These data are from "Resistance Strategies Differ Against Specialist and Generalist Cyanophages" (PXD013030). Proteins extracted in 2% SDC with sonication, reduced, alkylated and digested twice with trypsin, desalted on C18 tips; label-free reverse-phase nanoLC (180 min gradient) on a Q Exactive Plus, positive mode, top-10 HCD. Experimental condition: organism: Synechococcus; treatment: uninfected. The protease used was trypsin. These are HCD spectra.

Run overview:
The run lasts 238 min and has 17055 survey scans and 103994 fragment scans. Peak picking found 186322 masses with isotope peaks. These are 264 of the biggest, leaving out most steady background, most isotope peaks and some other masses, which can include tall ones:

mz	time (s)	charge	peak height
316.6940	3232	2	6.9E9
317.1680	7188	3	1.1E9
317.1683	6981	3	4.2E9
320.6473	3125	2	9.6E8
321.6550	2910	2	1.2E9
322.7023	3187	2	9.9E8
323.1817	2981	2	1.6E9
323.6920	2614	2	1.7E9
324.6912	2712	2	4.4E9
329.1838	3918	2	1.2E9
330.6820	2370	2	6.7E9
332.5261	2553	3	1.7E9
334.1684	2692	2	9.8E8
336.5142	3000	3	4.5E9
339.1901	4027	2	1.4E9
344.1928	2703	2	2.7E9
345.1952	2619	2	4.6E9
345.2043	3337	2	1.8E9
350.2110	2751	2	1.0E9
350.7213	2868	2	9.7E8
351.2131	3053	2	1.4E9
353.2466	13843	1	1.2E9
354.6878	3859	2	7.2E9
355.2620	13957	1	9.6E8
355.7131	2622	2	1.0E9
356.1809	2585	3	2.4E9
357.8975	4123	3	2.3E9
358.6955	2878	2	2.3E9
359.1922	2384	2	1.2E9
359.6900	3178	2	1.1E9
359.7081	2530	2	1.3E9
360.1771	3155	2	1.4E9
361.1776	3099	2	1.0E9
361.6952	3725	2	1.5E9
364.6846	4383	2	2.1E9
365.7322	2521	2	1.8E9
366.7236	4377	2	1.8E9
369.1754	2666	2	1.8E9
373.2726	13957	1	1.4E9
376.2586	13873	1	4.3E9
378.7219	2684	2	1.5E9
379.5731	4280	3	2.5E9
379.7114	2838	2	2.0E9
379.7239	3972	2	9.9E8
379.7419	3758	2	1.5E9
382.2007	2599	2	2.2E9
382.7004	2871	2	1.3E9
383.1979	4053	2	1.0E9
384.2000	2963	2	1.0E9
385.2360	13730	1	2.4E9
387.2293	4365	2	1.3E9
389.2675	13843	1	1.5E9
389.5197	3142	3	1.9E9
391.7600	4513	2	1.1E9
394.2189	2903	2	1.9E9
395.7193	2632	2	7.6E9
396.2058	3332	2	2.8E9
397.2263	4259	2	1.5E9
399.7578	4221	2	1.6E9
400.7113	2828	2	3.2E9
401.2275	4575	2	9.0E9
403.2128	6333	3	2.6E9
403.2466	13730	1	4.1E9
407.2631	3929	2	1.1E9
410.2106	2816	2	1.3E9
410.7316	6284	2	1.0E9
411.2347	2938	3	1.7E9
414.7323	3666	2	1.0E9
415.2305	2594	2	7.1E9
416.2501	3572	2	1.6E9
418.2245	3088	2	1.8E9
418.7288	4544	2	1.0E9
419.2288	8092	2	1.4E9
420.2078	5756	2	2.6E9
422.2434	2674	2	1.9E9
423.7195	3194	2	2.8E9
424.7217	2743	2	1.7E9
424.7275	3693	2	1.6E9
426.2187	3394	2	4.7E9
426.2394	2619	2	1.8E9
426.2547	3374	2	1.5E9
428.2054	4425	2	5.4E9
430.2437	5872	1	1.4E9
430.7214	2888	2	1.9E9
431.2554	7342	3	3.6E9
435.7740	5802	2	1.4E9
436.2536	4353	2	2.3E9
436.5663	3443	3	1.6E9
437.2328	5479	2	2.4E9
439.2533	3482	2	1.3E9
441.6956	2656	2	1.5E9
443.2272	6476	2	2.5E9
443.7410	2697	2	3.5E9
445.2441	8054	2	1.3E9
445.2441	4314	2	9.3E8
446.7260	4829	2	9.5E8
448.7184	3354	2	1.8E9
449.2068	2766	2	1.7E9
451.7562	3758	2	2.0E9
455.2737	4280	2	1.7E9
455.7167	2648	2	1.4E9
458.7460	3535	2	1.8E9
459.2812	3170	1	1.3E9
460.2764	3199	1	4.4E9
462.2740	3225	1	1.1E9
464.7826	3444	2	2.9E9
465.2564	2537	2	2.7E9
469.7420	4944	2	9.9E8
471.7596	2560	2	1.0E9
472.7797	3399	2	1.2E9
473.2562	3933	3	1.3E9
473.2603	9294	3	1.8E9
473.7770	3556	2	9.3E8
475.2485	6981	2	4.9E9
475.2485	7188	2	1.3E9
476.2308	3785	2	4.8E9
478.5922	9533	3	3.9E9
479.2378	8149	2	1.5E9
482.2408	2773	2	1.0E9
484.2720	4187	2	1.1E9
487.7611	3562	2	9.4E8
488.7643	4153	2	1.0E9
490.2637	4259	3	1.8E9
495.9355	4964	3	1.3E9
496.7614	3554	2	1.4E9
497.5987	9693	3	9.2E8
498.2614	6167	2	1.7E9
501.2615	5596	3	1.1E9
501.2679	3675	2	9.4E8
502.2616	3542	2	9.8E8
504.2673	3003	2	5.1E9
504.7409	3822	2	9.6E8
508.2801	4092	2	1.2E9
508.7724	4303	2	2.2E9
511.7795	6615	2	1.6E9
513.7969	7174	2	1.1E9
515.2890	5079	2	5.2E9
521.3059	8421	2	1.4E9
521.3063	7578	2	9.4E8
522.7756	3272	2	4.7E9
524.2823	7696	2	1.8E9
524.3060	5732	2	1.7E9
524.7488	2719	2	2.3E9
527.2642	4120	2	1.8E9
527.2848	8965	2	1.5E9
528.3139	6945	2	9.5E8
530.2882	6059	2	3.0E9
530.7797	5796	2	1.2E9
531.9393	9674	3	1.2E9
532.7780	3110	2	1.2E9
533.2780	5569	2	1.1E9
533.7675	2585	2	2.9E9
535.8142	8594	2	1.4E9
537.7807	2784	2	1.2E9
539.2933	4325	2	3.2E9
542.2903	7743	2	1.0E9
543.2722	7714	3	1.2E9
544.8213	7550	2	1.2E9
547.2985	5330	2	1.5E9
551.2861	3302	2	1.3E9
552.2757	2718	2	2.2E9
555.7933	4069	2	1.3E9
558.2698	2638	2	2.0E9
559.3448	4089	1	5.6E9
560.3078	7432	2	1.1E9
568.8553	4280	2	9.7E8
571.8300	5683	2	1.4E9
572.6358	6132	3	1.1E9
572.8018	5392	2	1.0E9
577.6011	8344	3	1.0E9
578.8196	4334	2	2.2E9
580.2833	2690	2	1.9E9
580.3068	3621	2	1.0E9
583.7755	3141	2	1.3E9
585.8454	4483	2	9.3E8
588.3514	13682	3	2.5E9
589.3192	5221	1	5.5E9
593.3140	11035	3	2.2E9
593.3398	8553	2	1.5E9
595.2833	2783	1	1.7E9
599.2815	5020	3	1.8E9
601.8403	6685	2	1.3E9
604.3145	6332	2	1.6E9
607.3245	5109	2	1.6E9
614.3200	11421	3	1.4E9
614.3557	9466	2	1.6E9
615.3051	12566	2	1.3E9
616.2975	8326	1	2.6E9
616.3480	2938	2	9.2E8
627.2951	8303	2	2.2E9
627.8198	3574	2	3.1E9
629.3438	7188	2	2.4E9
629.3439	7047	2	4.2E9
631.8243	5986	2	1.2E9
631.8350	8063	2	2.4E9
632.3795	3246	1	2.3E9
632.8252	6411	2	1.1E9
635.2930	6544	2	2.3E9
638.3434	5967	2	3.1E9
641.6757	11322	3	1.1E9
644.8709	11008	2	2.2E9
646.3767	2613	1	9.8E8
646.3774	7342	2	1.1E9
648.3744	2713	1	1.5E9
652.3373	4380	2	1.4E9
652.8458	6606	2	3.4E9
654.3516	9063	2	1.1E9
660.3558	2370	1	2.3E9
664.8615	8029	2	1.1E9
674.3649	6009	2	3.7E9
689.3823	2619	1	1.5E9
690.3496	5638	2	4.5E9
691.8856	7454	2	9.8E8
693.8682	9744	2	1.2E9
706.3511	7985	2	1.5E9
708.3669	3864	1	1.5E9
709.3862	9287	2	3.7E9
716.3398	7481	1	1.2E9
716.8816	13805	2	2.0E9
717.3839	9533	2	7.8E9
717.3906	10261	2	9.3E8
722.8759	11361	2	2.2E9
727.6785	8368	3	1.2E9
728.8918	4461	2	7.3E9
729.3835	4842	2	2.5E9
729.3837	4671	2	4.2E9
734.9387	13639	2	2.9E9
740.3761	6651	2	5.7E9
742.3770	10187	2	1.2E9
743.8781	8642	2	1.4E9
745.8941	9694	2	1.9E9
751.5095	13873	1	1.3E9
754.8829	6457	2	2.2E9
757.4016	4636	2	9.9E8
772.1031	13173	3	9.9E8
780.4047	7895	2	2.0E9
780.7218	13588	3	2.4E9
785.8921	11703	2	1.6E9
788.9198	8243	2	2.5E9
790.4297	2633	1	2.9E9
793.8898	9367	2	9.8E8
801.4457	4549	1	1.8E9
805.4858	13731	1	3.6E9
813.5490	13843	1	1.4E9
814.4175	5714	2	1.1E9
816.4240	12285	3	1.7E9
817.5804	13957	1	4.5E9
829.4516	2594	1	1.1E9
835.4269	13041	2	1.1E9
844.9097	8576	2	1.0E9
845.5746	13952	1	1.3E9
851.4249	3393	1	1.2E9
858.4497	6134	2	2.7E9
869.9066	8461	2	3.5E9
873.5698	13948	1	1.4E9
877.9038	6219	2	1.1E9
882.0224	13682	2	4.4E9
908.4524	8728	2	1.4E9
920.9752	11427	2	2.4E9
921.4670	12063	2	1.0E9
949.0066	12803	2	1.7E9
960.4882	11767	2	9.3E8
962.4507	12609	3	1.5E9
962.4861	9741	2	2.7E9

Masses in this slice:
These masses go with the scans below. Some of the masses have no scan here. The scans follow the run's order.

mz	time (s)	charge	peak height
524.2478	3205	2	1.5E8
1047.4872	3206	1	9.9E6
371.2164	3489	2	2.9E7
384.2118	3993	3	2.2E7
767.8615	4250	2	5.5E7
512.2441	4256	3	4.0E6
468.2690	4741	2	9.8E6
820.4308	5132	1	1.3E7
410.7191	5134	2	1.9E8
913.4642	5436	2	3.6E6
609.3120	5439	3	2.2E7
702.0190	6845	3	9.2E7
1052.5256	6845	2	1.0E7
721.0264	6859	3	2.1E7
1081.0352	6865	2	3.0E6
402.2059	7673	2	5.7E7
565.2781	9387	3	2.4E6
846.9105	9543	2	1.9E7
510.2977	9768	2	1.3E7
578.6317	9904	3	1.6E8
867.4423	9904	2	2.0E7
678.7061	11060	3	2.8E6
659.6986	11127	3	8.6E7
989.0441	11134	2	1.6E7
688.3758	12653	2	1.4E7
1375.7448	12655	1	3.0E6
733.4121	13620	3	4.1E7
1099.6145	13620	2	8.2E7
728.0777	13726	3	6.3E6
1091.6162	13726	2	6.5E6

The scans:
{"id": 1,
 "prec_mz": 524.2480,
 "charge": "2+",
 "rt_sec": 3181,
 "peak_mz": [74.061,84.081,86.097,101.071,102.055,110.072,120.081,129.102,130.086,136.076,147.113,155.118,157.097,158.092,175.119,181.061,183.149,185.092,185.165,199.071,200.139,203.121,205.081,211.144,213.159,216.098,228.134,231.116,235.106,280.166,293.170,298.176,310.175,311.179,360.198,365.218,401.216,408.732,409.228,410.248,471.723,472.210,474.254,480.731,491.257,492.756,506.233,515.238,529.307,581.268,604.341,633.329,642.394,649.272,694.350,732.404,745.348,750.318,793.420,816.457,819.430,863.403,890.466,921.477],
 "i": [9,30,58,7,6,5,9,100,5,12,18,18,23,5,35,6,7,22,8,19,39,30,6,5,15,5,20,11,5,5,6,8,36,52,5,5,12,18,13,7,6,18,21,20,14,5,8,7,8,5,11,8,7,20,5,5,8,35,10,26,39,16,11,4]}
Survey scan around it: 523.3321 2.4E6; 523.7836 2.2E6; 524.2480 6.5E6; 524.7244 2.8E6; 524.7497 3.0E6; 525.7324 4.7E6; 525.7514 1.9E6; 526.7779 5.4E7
Peptide: SPLTC[Carbamidomethyl]EANR, probability 99%
Fragment matches: 175.119: y1, 360.198: y3, 649.272: y5, 750.318: y6, 863.403: y7, 480.731: y8^2, 185.092: b2, 298.176: b3, 158.092: y1-NH3, 472.210: y4-NH3, 471.723: y8-H2O^2, 280.166: b3-H2O, 157.097: a2, 515.238: p-H2O^2, 74.061: imm(T), 86.097: imm(L/I), 102.055: imm(E)
Looks chimeric with: VMSSLKPER, charge 2, m/z 523.79; its peaks: 231.116: b2, 401.216: y3, 529.307: y4, 642.394: y5, 816.457: y7

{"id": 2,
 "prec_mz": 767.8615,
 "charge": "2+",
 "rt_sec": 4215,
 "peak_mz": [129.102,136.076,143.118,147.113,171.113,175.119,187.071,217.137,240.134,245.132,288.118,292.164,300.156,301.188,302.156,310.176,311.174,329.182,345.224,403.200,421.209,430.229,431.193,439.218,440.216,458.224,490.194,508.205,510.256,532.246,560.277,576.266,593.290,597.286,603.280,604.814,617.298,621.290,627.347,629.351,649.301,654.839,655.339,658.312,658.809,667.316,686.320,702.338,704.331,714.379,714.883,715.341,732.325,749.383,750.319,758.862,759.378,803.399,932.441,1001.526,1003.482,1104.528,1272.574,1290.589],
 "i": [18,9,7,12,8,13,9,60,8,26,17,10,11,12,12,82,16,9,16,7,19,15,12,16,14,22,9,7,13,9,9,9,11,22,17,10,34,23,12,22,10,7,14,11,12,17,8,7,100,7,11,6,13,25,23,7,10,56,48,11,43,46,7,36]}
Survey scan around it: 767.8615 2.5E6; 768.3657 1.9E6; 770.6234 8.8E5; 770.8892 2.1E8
Peptide: MLGETAEVSGGGGGGGAK, probability 99%
Fragment matches: 147.113: y1, 560.277: y8, 617.298: y9, 704.331: y10, 803.399: y11, 932.441: y12, 1003.482: y13, 1104.528: y14, 1290.589: y16, 702.338: y17^2, 245.132: b2, 302.156: b3, 431.193: b4, 532.246: b5, 603.280: b6, 732.325: b7, 129.102: y1-H2O, 686.320: y10-H2O, 1272.574: y16-H2O, 217.137: a2, 403.200: a4, 758.862: p-H2O^2, 143.118: LG-CO internal, 171.113: LG internal, 187.071: GE internal, 288.118: GET internal, 300.156: LGE internal

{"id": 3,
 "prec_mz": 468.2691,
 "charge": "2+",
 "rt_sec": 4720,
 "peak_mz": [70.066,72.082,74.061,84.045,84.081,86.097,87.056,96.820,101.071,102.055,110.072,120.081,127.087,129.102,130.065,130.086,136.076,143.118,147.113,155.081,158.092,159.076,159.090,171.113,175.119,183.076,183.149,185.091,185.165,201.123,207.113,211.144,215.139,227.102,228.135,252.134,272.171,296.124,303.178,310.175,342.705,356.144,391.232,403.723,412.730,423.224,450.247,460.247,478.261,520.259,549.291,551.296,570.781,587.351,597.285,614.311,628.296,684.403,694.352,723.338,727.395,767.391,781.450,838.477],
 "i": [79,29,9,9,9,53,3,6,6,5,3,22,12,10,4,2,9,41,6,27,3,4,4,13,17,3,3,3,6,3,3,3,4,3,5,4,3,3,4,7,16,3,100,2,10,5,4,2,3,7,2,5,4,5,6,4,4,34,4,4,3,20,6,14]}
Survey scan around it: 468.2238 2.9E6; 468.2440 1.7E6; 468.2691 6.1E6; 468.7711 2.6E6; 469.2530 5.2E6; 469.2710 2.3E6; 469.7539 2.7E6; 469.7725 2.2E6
Peptide: PGPPAEIVR, probability 98%
Fragment matches: 175.119: y1, 587.351: y5, 684.403: y6, 342.705: y6^2, 781.450: y7, 391.232: y7^2, 838.477: y8, 155.081: b2, 252.134: b3, 158.092: y1-NH3, 127.087: a2, 70.066: imm(P), 72.082: imm(V), 84.045: imm(E-H2O), 86.097: imm(L/I), 102.055: imm(E)

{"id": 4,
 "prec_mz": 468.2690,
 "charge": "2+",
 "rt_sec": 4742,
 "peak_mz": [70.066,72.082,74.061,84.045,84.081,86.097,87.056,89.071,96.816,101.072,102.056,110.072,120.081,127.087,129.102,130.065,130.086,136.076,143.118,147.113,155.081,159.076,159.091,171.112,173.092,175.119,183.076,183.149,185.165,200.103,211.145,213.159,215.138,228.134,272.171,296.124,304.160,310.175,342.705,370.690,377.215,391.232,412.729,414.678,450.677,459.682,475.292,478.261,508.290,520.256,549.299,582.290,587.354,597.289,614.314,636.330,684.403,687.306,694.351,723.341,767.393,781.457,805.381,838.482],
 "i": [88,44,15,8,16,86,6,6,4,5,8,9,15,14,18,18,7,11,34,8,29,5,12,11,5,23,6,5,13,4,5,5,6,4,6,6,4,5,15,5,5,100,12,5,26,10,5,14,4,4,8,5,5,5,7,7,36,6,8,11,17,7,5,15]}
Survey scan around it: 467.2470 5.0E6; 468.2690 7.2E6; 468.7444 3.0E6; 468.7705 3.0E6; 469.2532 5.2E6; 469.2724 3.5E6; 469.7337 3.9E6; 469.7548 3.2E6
Same precursor as scan 3 and at about the same time. Shared peaks include scan 3's b2, y1, y5, y6, y6^2, y7, y7^2 and y8.
Peptide: PGPPAEIVR, probability 98%
Fragment matches: 175.119: y1, 587.354: y5, 684.403: y6, 342.705: y6^2, 781.457: y7, 391.232: y7^2, 838.482: y8, 155.081: b2, 127.087: a2, 185.165: IV-CO internal, 213.159: IV internal, 70.066: imm(P), 72.082: imm(V), 84.045: imm(E-H2O), 86.097: imm(L/I), 102.056: imm(E)

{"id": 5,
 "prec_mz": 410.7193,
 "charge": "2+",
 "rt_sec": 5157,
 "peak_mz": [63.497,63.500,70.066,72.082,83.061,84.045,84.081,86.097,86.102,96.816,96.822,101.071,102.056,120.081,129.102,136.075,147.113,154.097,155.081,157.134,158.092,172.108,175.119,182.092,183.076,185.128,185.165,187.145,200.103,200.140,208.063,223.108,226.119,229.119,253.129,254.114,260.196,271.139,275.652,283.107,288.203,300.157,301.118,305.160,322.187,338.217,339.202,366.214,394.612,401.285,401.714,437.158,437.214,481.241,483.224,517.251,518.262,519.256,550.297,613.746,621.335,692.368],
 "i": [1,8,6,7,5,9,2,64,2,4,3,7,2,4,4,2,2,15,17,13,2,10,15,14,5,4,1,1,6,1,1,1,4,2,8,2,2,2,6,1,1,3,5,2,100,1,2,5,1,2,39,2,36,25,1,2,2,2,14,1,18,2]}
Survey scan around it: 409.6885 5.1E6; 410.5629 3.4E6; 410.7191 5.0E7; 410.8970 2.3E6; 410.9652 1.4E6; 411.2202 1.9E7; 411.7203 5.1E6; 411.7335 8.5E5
Peptide: QAALDFR, probability 99%
Fragment matches: 175.119: y1, 322.187: y2, 437.214: y3, 550.297: y4, 275.652: y4^2, 621.335: y5, 692.368: y6, 200.103: b2, 271.139: b3, 158.092: y1-NH3, 305.160: y2-NH3, 182.092: b2-H2O, 183.076: b2-NH3, 253.129: b3-H2O, 254.114: b3-NH3, 366.214: b4-H2O, 481.241: b5-H2O, 101.071: a1, 172.108: a2, 401.714: p-H2O^2, 157.134: AL-CO internal, 185.128: AL internal, 229.119: LD internal, 300.157: ALD internal, 84.045: imm(Q-NH3), 86.097: imm(L/I), 120.081: imm(F)

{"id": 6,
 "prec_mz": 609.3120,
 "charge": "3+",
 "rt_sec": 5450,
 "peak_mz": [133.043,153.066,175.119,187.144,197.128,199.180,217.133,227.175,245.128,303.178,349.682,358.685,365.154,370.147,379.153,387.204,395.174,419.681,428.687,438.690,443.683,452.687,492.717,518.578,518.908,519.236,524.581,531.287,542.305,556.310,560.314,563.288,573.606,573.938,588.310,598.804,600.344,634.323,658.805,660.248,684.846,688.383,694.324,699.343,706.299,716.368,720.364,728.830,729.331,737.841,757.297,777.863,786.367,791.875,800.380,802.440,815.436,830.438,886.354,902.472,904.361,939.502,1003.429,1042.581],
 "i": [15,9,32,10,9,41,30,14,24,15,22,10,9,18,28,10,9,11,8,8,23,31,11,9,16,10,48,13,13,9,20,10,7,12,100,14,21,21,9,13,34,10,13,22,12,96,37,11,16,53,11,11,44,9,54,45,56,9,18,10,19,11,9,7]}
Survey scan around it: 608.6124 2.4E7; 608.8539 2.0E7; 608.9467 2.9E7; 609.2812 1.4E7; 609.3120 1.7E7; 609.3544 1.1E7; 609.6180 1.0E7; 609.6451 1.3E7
Peptide: LLC[Carbamidomethyl]ATAAGEHPVSGVSTR, probability 99%
Fragment matches: 175.119: y1, 802.440: y8, 939.502: y9, 563.288: y11^2, 598.804: y12^2, 634.323: y13^2, 684.846: y14^2, 720.364: y15^2, 800.380: y16^2, 227.175: b2, 387.204: b3, 588.310: y6-H2O, 199.180: a2, 133.043: imm(C(cam))

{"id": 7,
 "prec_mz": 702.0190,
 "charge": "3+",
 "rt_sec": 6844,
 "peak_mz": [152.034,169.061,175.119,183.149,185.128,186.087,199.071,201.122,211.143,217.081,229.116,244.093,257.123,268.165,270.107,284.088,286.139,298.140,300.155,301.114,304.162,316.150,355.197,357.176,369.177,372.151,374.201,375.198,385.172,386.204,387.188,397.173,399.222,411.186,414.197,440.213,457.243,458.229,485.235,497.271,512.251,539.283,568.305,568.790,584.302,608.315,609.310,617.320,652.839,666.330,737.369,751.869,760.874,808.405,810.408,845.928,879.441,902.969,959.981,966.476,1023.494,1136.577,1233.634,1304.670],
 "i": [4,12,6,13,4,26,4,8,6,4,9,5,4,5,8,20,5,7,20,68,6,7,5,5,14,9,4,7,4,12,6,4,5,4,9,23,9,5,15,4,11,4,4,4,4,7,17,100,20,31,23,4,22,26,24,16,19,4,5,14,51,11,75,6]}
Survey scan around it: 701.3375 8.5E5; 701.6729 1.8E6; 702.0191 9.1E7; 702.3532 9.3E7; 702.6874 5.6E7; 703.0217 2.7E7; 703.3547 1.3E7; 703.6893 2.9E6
Peptide: GQDLAVDTAPIGSAAAGPHAER, probability 99%
Fragment matches: 175.119: y1, 304.162: y2, 375.198: y3, 609.310: y5, 666.330: y6, 737.369: y7, 808.405: y8, 879.441: y9, 966.476: y10, 1023.494: y11, 1136.577: y12, 568.790: y12^2, 1233.634: y13, 617.320: y13^2, 1304.670: y14, 652.839: y14^2, 760.874: y16^2, 810.408: y17^2, 845.928: y18^2, 959.981: y20^2, 186.087: b2, 301.114: b3, 414.197: b4, 485.235: b5, 584.302: b6, 608.315: y13-H2O^2, 751.869: y16-H2O^2, 169.061: b2-NH3, 284.088: b3-NH3, 397.173: b4-NH3, 386.204: a4, 457.243: a5, 183.149: PI-CO internal, 185.128: LA internal, 199.071: DT-H2O internal, 201.122: DL-CO internal, 211.143: PI internal, 217.081: DT internal, 229.116: DL internal, 244.093: QD internal, 268.165: PIG internal, 286.139: AVD internal, 298.140: VDT-H2O internal, 300.155: DLA internal, 316.150: VDT internal, 355.197: PIGS internal, 357.176: QDL internal, 385.172: DTAP internal, 387.188: AVDT internal, 399.222: DLAV internal, 497.271: PIGSAA internal

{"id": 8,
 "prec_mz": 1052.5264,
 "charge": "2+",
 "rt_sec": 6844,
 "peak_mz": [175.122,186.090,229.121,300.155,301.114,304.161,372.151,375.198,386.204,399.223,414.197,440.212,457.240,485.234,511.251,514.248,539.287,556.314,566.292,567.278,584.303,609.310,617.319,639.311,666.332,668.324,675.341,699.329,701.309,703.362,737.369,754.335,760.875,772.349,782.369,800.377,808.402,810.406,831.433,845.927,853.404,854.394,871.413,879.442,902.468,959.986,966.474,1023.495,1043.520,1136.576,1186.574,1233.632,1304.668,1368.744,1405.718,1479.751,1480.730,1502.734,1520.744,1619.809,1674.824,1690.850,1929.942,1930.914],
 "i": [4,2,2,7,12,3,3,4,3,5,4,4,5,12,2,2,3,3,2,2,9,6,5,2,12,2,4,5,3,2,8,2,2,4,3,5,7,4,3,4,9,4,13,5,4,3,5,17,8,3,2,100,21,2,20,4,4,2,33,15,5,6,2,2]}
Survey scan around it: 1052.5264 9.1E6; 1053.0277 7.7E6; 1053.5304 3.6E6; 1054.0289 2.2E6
The same neutral mass as scan 7, in a different charge state and at about the same time. Shared peaks include scan 7's y12, y13, y13^2, y14, y16^2, y17^2, y18^2 and y20^2.
Peptide: GQDLAVDTAPIGSAAAGPHAER, probability 99%
Fragment matches: 175.122: y1, 304.161: y2, 375.198: y3, 609.310: y5, 666.332: y6, 737.369: y7, 808.402: y8, 879.442: y9, 966.474: y10, 1023.495: y11, 1136.576: y12, 1233.632: y13, 617.319: y13^2, 1304.668: y14, 1405.718: y15, 703.362: y15^2, 1520.744: y16, 760.875: y16^2, 1619.809: y17, 810.406: y17^2, 1690.850: y18, 845.927: y18^2, 902.468: y19^2, 959.986: y20^2, 301.114: b3, 414.197: b4, 485.234: b5, 584.303: b6, 699.329: b7, 800.377: b8, 871.413: b9, 1929.942: b21, 1502.734: y16-H2O, 566.292: b6-H2O, 567.278: b6-NH3, 782.369: b8-H2O, 853.404: b9-H2O, 854.394: b9-NH3, 386.204: a4, 457.240: a5, 1043.520: p-H2O^2, 300.155: DLA internal, 399.223: DLAV internal

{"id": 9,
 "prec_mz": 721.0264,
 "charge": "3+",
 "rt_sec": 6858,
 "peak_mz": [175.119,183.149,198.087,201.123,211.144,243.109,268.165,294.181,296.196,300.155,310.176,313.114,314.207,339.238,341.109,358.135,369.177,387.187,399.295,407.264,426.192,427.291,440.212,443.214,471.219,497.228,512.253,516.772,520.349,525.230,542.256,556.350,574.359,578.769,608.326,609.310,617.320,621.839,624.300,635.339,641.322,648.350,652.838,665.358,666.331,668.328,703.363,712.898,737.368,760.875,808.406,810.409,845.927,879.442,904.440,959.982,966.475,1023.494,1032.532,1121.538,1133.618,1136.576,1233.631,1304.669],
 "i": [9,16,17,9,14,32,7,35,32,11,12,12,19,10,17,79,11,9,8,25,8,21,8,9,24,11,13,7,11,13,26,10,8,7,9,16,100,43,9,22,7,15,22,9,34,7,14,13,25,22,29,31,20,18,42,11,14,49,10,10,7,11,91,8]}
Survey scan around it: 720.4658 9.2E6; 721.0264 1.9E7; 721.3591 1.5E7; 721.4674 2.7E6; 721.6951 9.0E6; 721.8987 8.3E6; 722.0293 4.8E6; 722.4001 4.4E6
Relative to scan 8, this peptide measures about 57.02 Da heavier. Recurring here: scan 8's y13, y13^2, y14, y15^2, y16^2, y17^2, y18^2 and y20^2. Shifted by that mass: that scan's b3 to 358.135, b4 to 471.219, b5 to 542.256, b6 to 641.322.
Peptide: [Carbamidomethyl]-GQDLAVDTAPIGSAAAGPHAER, probability 70%; alternatively another sequence or form, probability 30%
Fragment matches: 175.119: y1, 512.253: y4, 609.310: y5, 666.331: y6, 737.368: y7, 808.406: y8, 879.442: y9, 966.475: y10, 1023.494: y11, 1136.576: y12, 1233.631: y13, 617.320: y13^2, 1304.669: y14, 652.838: y14^2, 703.363: y15^2, 760.875: y16^2, 810.409: y17^2, 845.927: y18^2, 959.982: y20^2, 243.109: b2, 358.135: b3, 471.219: b4, 542.256: b5, 641.322: b6, 341.109: b3-NH3, 525.230: b5-NH3, 624.300: b6-NH3, 1121.538: b11-NH3, 183.149: PI-CO internal, 211.144: PI internal, 268.165: PIG internal, 300.155: DLA internal, 387.187: AVDT internal

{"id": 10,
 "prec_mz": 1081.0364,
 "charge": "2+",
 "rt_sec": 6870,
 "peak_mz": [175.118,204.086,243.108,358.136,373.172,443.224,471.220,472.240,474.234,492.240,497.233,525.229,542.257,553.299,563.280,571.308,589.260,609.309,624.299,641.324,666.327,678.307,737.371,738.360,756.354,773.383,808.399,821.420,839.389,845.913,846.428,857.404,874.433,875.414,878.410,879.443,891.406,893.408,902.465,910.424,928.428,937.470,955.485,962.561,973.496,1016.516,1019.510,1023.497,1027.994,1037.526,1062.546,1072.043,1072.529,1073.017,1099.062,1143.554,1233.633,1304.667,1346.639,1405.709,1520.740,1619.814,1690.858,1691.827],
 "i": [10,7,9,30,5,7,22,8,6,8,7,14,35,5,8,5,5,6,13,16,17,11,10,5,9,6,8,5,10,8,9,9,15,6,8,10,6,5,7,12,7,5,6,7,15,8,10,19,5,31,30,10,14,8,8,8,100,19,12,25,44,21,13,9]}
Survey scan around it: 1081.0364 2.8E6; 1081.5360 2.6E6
Relative to scan 8, this peptide measures about 57.02 Da heavier. Recurring here: that scan's y11, y13, y14, y15, y16, y17, y18 and y19^2. Moved by the same mass: that scan's b3 to 358.136, b4 to 471.220, b5 to 542.257, b6 to 641.324, b7 to 756.354.
Peptide: [Carbamidomethyl]-GQDLAVDTAPIGSAAAGPHAER, probability 60%; alternatively another sequence or form, probability 40%
Fragment matches: 175.118: y1, 609.309: y5, 666.327: y6, 737.371: y7, 808.399: y8, 879.443: y9, 1023.497: y11, 1233.633: y13, 1304.667: y14, 1405.709: y15, 1520.740: y16, 1619.814: y17, 1690.858: y18, 902.465: y19^2, 243.108: b2, 358.136: b3, 471.220: b4, 542.257: b5, 641.324: b6, 756.354: b7, 857.404: b8, 928.428: b9, 525.229: b5-NH3, 624.299: b6-NH3, 839.389: b8-H2O, 910.424: b9-H2O, 443.224: a4, 1072.043: p-H2O^2, 1072.529: p-NH3^2

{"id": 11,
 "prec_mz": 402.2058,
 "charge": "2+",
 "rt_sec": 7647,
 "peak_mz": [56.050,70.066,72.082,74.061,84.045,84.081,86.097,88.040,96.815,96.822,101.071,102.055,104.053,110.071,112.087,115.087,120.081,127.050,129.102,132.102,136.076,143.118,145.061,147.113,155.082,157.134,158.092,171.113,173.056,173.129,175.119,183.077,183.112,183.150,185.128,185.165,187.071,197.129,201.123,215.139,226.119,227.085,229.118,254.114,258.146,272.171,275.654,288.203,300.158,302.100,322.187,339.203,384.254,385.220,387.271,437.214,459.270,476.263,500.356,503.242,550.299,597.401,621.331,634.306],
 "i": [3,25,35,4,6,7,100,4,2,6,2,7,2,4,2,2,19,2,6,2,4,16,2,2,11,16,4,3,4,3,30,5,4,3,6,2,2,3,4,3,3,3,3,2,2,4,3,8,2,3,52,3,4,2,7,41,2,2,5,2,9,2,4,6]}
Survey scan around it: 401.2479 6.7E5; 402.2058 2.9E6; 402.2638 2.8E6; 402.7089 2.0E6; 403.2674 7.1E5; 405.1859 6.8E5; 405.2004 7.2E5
Compared with scan 5, this peptide measures about 17.03 Da lighter. Recurring here: scan 5's y1, y2, y3, y4, y4^2 and y5. Moved by the same mass: that scan's b2 to 183.077, b3 to 254.114.
Peptide: [Gln->pyro-Glu]-QAALDFR, probability 99%
Fragment matches: 175.119: y1, 322.187: y2, 437.214: y3, 550.299: y4, 275.654: y4^2, 621.331: y5, 183.077: b2, 254.114: b3, 158.092: y1-NH3, 84.045: a1, 155.082: a2, 226.119: a3, 157.134: AL-CO internal, 185.128: AL internal, 201.123: LD-CO internal, 229.118: LD internal, 300.158: ALD internal, 86.097: imm(L/I), 88.040: imm(D), 101.071: imm(Q), 112.087: imm(R-NH3), 120.081: imm(F)

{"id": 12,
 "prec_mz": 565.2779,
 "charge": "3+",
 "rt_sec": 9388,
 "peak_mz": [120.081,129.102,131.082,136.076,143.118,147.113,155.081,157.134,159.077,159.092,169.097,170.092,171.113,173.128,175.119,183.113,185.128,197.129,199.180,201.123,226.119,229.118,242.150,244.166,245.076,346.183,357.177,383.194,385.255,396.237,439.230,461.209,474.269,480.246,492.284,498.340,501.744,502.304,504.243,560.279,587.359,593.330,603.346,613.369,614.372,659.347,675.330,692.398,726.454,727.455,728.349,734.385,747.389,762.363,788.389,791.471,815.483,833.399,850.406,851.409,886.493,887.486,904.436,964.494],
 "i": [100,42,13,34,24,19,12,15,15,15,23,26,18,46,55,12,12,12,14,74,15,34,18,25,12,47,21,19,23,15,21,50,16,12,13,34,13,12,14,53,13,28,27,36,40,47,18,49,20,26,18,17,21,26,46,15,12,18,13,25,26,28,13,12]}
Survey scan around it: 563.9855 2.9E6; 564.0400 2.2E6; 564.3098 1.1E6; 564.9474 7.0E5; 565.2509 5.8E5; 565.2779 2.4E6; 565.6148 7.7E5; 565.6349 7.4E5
Peptide: DLQFSSQVEVVDGNR selected as M+1, probability 99%
Fragment matches: 175.119: y1, 346.183: y3, 461.209: y4, 560.279: y5, 659.347: y6, 788.389: y7, 229.118: b2, 357.177: b3, 504.243: b4, 201.123: a2, 120.081: imm(F)

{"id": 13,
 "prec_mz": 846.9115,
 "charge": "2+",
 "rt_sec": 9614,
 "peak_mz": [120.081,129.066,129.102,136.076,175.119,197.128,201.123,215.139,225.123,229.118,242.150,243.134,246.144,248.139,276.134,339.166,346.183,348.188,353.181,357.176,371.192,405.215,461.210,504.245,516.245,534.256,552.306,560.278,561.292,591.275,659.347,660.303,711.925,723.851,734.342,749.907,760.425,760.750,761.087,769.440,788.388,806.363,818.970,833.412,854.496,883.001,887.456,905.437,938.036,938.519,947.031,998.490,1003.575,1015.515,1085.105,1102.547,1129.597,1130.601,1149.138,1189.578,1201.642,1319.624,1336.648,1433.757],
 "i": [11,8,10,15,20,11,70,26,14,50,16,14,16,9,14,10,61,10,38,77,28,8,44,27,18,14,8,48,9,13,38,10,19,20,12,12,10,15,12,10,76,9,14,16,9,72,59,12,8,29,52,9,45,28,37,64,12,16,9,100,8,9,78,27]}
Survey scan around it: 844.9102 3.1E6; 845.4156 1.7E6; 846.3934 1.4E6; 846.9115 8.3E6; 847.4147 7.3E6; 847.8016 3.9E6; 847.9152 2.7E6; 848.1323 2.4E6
Peptide: DLQFSSQVEVVDGNR, probability 99%
Fragment matches: 175.119: y1, 346.183: y3, 461.210: y4, 560.278: y5, 659.347: y6, 788.388: y7, 887.456: y8, 1015.515: y9, 1102.547: y10, 1189.578: y11, 1336.648: y12, 229.118: b2, 357.176: b3, 504.245: b4, 591.275: b5, 806.363: b7, 905.437: b8, 998.490: y9-NH3, 1319.624: y12-NH3, 723.851: y13-H2O^2, 339.166: b3-H2O, 660.303: b6-H2O, 201.123: a2, 242.150: LQ internal, 248.139: QF-CO internal, 276.134: QF internal, 371.192: VVDG internal, 120.081: imm(F)

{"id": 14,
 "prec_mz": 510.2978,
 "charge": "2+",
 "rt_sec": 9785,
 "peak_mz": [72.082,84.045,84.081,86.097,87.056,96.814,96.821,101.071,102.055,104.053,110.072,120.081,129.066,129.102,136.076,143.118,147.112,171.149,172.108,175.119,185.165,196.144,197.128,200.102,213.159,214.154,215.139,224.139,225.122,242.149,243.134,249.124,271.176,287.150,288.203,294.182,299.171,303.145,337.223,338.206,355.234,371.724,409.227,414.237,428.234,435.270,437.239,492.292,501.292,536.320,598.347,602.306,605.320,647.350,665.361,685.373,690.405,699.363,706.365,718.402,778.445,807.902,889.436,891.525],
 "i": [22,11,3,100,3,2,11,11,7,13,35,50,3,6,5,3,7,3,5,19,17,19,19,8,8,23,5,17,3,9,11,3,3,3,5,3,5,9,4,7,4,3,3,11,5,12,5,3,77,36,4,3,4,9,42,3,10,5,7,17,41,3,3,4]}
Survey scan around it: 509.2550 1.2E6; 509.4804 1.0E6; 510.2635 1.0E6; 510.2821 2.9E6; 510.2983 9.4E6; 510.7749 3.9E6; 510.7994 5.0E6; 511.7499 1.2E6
Peptide: QLLETFLR, probability 99%
Fragment matches: 175.119: y1, 288.203: y2, 435.270: y3, 536.320: y4, 665.361: y5, 778.445: y6, 891.525: y7, 242.149: b2, 355.234: b3, 271.176: y2-NH3, 647.350: y5-H2O, 224.139: b2-H2O, 225.122: b2-NH3, 337.223: b3-H2O, 338.206: b3-NH3, 101.071: a1, 214.154: a2, 501.292: p-H2O^2, 215.139: LE-CO internal, 243.134: LE internal, 249.124: TF internal, 84.045: imm(E-H2O), 86.097: imm(L/I), 102.055: imm(E), 120.081: imm(F)

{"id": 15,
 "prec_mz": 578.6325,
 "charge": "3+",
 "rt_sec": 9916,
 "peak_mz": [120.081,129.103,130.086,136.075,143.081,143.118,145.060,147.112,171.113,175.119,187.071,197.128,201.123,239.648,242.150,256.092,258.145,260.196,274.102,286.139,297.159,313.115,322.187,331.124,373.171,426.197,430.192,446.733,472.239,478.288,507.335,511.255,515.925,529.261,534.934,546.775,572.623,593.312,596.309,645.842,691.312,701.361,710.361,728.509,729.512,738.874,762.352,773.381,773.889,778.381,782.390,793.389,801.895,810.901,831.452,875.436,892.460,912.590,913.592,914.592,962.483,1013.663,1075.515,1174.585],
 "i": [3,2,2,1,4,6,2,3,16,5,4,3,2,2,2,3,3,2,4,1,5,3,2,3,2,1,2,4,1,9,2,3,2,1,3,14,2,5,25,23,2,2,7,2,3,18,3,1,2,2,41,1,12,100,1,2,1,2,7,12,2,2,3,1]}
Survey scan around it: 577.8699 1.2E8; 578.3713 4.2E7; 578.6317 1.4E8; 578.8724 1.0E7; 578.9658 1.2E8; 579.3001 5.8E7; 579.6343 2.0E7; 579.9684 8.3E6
Peptide: IGSGEVVAELADDRFR, probability 99%
Fragment matches: 175.119: y1, 322.187: y2, 478.288: y3, 239.648: y3^2, 593.312: y4, 297.159: y4^2, 892.460: y7, 446.733: y7^2, 511.255: y8^2, 546.775: y9^2, 596.309: y10^2, 645.842: y11^2, 710.361: y12^2, 738.874: y13^2, 782.390: y14^2, 810.901: y15^2, 171.113: b2, 258.145: b3, 691.312: y5-NH3, 762.352: y6-NH3, 875.436: y7-NH3, 1075.515: y9-NH3, 1174.585: y10-NH3, 701.361: y12-H2O^2, 773.381: y14-H2O^2, 801.895: y15-H2O^2, 426.197: b5-H2O, 143.118: a2, 572.623: p-H2O^3, 145.060: GS internal, 187.071: GE internal, 256.092: SGE-H2O internal, 274.102: SGE internal, 286.139: GEV internal, 331.124: GSGE internal, 373.171: SGEV internal, 120.081: imm(F), 773.889: y14-H2O^2+i

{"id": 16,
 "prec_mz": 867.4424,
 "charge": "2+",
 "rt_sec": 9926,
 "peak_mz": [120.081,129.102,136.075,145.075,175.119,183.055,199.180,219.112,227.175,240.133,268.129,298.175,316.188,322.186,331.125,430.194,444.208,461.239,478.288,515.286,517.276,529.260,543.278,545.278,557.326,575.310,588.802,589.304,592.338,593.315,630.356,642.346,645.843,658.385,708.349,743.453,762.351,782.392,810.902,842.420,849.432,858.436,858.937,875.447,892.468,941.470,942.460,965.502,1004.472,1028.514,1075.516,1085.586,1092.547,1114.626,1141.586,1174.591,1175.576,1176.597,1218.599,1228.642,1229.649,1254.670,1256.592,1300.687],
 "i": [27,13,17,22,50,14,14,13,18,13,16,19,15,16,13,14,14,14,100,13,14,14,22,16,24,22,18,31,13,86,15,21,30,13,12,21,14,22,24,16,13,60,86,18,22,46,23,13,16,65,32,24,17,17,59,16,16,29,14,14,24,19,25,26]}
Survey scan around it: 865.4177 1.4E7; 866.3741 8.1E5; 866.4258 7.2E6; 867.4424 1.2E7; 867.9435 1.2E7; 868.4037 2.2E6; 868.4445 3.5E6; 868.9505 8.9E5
Same neutral mass as scan 15, at another charge and at about the same time. The peaks in common include that scan's y1, y2, y3, y4, y7, y11^2, y14^2 and y15^2.
Peptide: IGSGEVVAELADDRFR, probability 99%
Fragment matches: 175.119: y1, 322.186: y2, 478.288: y3, 593.315: y4, 708.349: y5, 892.468: y7, 1092.547: y9, 645.843: y11^2, 782.392: y14^2, 810.902: y15^2, 444.208: b5, 543.278: b6, 642.346: b7, 842.420: b9, 1256.592: b13, 575.310: y4-H2O, 762.351: y6-NH3, 1004.472: y8-NH3, 1075.516: y9-NH3, 1174.591: y10-NH3, 240.133: b3-H2O, 515.286: a6, 858.436: p-H2O^2, 858.937: p-NH3^2, 331.125: GSGE internal, 120.081: imm(F)

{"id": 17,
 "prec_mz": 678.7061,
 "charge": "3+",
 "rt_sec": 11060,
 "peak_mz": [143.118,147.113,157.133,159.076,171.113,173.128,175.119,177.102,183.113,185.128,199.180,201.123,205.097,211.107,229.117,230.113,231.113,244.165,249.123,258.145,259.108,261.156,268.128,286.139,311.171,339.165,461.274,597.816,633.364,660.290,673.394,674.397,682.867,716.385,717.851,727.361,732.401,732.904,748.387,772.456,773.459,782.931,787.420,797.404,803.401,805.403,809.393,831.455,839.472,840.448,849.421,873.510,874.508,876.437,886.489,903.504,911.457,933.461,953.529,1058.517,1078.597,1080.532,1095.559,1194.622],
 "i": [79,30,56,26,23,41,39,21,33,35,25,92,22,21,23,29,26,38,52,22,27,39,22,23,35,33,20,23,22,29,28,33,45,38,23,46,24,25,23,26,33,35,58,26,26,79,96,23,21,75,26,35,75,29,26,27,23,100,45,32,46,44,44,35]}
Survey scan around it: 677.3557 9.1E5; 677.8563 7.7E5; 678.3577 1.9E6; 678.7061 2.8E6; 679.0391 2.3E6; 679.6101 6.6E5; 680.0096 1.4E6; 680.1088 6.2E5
Peptide: EVGALTVGIVTK[Carbamidomethyl]PFGFEGR, probability 75%; alternatively another sequence or form, probability 25%
Fragment matches: 175.119: y1, 809.393: y7, 1095.559: y9, 1194.622: y10, 597.816: y10^2, 682.867: y12^2, 732.401: y13^2, 782.931: y14^2, 839.472: y15^2, 903.504: y17^2, 229.117: b2, 286.139: b3, 211.107: b2-H2O, 268.128: b3-H2O, 339.165: b4-H2O, 201.123: a2, 258.145: a3, 732.904: y13^2+i

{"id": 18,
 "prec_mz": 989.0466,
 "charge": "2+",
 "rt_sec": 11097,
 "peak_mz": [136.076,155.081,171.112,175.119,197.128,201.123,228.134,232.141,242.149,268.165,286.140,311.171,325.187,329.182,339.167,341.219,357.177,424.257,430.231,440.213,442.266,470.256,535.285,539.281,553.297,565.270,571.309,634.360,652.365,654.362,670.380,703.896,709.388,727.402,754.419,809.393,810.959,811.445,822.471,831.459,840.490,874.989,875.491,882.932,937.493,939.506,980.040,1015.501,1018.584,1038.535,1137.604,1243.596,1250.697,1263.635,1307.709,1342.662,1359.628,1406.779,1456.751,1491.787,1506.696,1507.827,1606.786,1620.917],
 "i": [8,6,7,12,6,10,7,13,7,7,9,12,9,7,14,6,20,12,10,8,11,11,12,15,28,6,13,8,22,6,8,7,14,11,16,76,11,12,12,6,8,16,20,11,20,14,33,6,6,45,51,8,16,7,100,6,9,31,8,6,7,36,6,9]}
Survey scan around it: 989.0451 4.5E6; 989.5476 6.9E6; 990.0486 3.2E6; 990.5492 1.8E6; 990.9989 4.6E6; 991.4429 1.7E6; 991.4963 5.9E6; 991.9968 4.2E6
Peptide: EVGALTVGIVTKPFGFEGR, probability 99%
Fragment matches: 175.119: y1, 232.141: y2, 565.270: y5, 809.393: y7, 937.493: y8, 1038.535: y9, 1137.604: y10, 1250.697: y11, 1307.709: y12, 654.362: y12^2, 1406.779: y13, 703.896: y13^2, 1507.827: y14, 754.419: y14^2, 1620.917: y15, 810.959: y15^2, 874.989: y17^2, 286.140: b3, 357.177: b4, 470.256: b5, 571.309: b6, 670.380: b7, 727.402: b8, 840.490: b9, 339.167: b4-H2O, 553.297: b6-H2O, 652.365: b7-H2O, 709.388: b8-H2O, 822.471: b9-H2O, 201.123: a2, 329.182: a4, 442.266: a5, 980.040: p-H2O^2, 171.112: GI internal, 228.134: VGA internal, 242.149: GAL internal, 341.219: VGAL internal, 875.491: y17^2+i

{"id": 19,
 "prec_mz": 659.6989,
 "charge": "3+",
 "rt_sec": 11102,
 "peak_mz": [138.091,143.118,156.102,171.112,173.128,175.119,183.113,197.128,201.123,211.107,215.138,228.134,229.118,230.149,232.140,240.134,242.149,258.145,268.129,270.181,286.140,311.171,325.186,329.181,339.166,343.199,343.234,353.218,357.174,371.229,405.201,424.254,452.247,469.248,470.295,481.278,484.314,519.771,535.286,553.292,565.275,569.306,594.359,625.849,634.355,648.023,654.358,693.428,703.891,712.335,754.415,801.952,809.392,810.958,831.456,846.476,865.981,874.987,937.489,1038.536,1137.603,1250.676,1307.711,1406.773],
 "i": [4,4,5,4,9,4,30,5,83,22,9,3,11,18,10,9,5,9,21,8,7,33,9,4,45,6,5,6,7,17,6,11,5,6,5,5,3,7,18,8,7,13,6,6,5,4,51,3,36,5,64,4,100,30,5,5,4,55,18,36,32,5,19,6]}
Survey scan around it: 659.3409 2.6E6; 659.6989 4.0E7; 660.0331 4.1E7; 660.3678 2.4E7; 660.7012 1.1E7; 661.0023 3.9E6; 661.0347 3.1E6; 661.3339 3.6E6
Same neutral mass as scan 18, in a different charge state and at about the same time. Shared peaks include scan 18's y10, y12, y12^2, y13, y13^2, y14^2, y15^2 and y17^2.
Peptide: EVGALTVGIVTKPFGFEGR, probability 99%
Fragment matches: 175.119: y1, 232.140: y2, 565.275: y5, 712.335: y6, 809.392: y7, 405.201: y7^2, 937.489: y8, 469.248: y8^2, 1038.536: y9, 519.771: y9^2, 1137.603: y10, 569.306: y10^2, 625.849: y11^2, 1307.711: y12, 654.358: y12^2, 1406.773: y13, 703.891: y13^2, 754.415: y14^2, 810.958: y15^2, 846.476: y16^2, 874.987: y17^2, 229.118: b2, 286.140: b3, 357.174: b4, 801.952: y15-H2O^2, 865.981: y17-H2O^2, 211.107: b2-H2O, 268.129: b3-H2O, 339.166: b4-H2O, 452.247: b5-H2O, 553.292: b6-H2O, 201.123: a2, 258.145: a3, 329.181: a4, 143.118: GI-CO internal, 171.112: GI internal, 197.128: LT-H2O internal, 215.138: LT internal, 228.134: VGA internal, 230.149: TK internal, 242.149: GAL internal, 270.181: VGI internal, 343.199: GALT internal, 371.229: LTVG internal

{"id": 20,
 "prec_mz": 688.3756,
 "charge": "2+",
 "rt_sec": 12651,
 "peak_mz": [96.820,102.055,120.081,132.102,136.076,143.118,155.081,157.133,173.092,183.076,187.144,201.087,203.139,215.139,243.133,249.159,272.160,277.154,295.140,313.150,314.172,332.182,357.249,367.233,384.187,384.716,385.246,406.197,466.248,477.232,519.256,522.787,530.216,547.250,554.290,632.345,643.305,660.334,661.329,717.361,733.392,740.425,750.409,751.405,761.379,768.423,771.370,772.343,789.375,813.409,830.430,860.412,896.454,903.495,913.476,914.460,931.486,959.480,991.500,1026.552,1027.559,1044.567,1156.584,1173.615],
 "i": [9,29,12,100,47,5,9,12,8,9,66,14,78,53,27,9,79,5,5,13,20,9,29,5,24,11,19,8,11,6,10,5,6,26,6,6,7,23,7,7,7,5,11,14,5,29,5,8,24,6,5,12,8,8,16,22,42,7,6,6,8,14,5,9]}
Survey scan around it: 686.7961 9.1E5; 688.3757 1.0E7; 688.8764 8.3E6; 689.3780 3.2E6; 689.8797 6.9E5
Peptide: TLGLPTNAYIEAL, probability 99%
Fragment matches: 132.102: y1, 203.139: y2, 332.182: y3, 991.500: y9, 215.139: b2, 272.160: b3, 385.246: b4, 768.423: b8, 931.486: b9, 1044.567: b10, 1173.615: b11, 314.172: y3-H2O, 367.233: b4-H2O, 750.409: b8-H2O, 751.405: b8-NH3, 913.476: b9-H2O, 914.460: b9-NH3, 1026.552: b10-H2O, 1156.584: b11-NH3, 187.144: a2, 357.249: a4, 740.425: a8, 903.495: a9, 173.092: EA-CO internal, 183.076: EA-H2O internal, 201.087: EA internal, 243.133: IE internal, 249.159: YI-CO internal, 277.154: YI internal, 295.140: PTN-H2O internal, 313.150: PTN internal, 384.187: PTNA internal, 406.197: YIE internal, 477.232: AYIE internal, 547.250: PTNAY internal, 660.334: PTNAYI internal, 102.055: imm(E), 136.076: imm(Y)

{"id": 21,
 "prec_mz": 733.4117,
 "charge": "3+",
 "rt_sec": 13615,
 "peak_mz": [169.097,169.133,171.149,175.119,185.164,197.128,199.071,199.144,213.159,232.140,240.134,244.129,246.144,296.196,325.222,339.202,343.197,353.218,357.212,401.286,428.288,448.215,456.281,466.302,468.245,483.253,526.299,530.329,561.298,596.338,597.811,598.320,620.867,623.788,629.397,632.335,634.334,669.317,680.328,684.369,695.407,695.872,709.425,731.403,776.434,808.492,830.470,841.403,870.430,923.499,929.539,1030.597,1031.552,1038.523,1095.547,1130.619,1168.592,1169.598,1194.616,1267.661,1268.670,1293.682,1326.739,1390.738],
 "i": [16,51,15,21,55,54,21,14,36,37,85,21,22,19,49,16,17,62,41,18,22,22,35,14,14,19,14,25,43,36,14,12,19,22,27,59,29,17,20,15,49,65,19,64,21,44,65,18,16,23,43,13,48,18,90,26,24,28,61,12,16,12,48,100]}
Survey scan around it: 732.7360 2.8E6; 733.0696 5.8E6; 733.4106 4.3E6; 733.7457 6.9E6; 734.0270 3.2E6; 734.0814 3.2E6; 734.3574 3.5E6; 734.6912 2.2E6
Peptide: IVSGVPAAIPVVGDFM[Oxidation]VELLR, probability 99%
Fragment matches: 175.119: y1, 401.286: y3, 530.329: y4, 629.397: y5, 776.434: y6, 923.499: y7, 1038.523: y8, 1095.547: y9, 1194.616: y10, 597.811: y10^2, 1293.682: y11, 1390.738: y12, 695.872: y12^2, 213.159: b2, 357.212: b4, 456.281: b5, 695.407: b8, 808.492: b9, 1031.552: y9-CH4SO, 1130.619: y10-CH4SO, 1326.739: y12-CH4SO, 339.202: b4-H2O, 185.164: a2, 428.288: a5, 240.134: PAA internal, 244.129: VSG internal, 296.196: PVV internal, 343.197: VSGV internal, 353.218: PAAI internal, 468.245: PVVGD internal

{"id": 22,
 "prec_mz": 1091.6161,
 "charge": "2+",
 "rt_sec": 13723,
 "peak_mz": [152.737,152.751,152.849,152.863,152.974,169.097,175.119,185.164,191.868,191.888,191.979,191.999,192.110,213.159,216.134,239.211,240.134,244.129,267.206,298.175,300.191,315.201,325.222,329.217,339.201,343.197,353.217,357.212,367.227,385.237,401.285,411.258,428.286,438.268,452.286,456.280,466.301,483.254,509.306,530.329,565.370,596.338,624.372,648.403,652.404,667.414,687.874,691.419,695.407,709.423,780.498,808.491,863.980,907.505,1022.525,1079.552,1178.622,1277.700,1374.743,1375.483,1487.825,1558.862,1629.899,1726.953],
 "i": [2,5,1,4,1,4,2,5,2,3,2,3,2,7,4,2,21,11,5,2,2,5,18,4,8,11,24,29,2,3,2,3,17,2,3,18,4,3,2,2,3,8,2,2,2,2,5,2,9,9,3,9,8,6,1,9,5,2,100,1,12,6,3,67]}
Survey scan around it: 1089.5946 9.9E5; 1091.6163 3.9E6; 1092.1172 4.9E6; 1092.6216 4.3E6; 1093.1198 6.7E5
Relative to scan 21, this peptide measures about 16.00 Da lighter. Shared peaks include scan 21's b2, b4, b5, b8, b9, y1, y3 and y4. Moved by the same mass: that scan's y7 to 907.505, y8 to 1022.525, y9 to 1079.552, y10 to 1178.622, y11 to 1277.700.
Peptide: IVSGVPAAIPVVGDFMVELLR, probability 99%
Fragment matches: 175.119: y1, 401.285: y3, 530.329: y4, 907.505: y7, 1022.525: y8, 1079.552: y9, 1178.622: y10, 1277.700: y11, 1374.743: y12, 687.874: y12^2, 1487.825: y13, 1558.862: y14, 1629.899: y15, 1726.953: y16, 863.980: y16^2, 213.159: b2, 300.191: b3, 357.212: b4, 456.280: b5, 624.372: b7, 695.407: b8, 808.491: b9, 339.201: b4-H2O, 438.268: b5-H2O, 185.164: a2, 329.217: a4, 428.286: a5, 667.414: a8, 780.498: a9, 169.097: PA internal, 240.134: PAA internal, 244.129: VSG internal, 343.197: VSGV internal, 353.217: PAAI internal

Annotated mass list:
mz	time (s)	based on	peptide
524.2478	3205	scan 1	SPLTC[Carbamidomethyl]EANR
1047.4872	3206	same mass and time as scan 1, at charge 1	SPLTC[Carbamidomethyl]EANR
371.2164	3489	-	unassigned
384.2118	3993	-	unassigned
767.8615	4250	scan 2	MLGETAEVSGGGGGGGAK
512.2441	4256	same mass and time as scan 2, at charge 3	MLGETAEVSGGGGGGGAK
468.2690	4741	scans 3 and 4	PGPPAEIVR
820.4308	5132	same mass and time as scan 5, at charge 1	QAALDFR
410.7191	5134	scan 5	QAALDFR
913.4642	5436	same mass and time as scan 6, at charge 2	LLC[Carbamidomethyl]ATAAGEHPVSGVSTR
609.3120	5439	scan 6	LLC[Carbamidomethyl]ATAAGEHPVSGVSTR
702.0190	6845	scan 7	GQDLAVDTAPIGSAAAGPHAER
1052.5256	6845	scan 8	GQDLAVDTAPIGSAAAGPHAER
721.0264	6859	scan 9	[Carbamidomethyl]-GQDLAVDTAPIGSAAAGPHAER (uncertain)
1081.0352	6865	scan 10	[Carbamidomethyl]-GQDLAVDTAPIGSAAAGPHAER (uncertain)
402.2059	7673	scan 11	[Gln->pyro-Glu]-QAALDFR
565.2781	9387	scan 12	DLQFSSQVEVVDGNR selected as M+1
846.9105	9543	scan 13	DLQFSSQVEVVDGNR
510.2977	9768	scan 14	QLLETFLR
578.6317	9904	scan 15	IGSGEVVAELADDRFR
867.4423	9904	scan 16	IGSGEVVAELADDRFR
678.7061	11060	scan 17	EVGALTVGIVTK[Carbamidomethyl]PFGFEGR (uncertain)
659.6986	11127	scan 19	EVGALTVGIVTKPFGFEGR
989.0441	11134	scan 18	EVGALTVGIVTKPFGFEGR
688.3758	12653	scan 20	TLGLPTNAYIEAL
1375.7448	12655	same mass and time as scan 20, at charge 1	TLGLPTNAYIEAL
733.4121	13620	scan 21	IVSGVPAAIPVVGDFM[Oxidation]VELLR
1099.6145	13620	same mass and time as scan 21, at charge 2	IVSGVPAAIPVVGDFM[Oxidation]VELLR
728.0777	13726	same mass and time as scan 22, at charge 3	IVSGVPAAIPVVGDFMVELLR
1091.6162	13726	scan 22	IVSGVPAAIPVVGDFMVELLR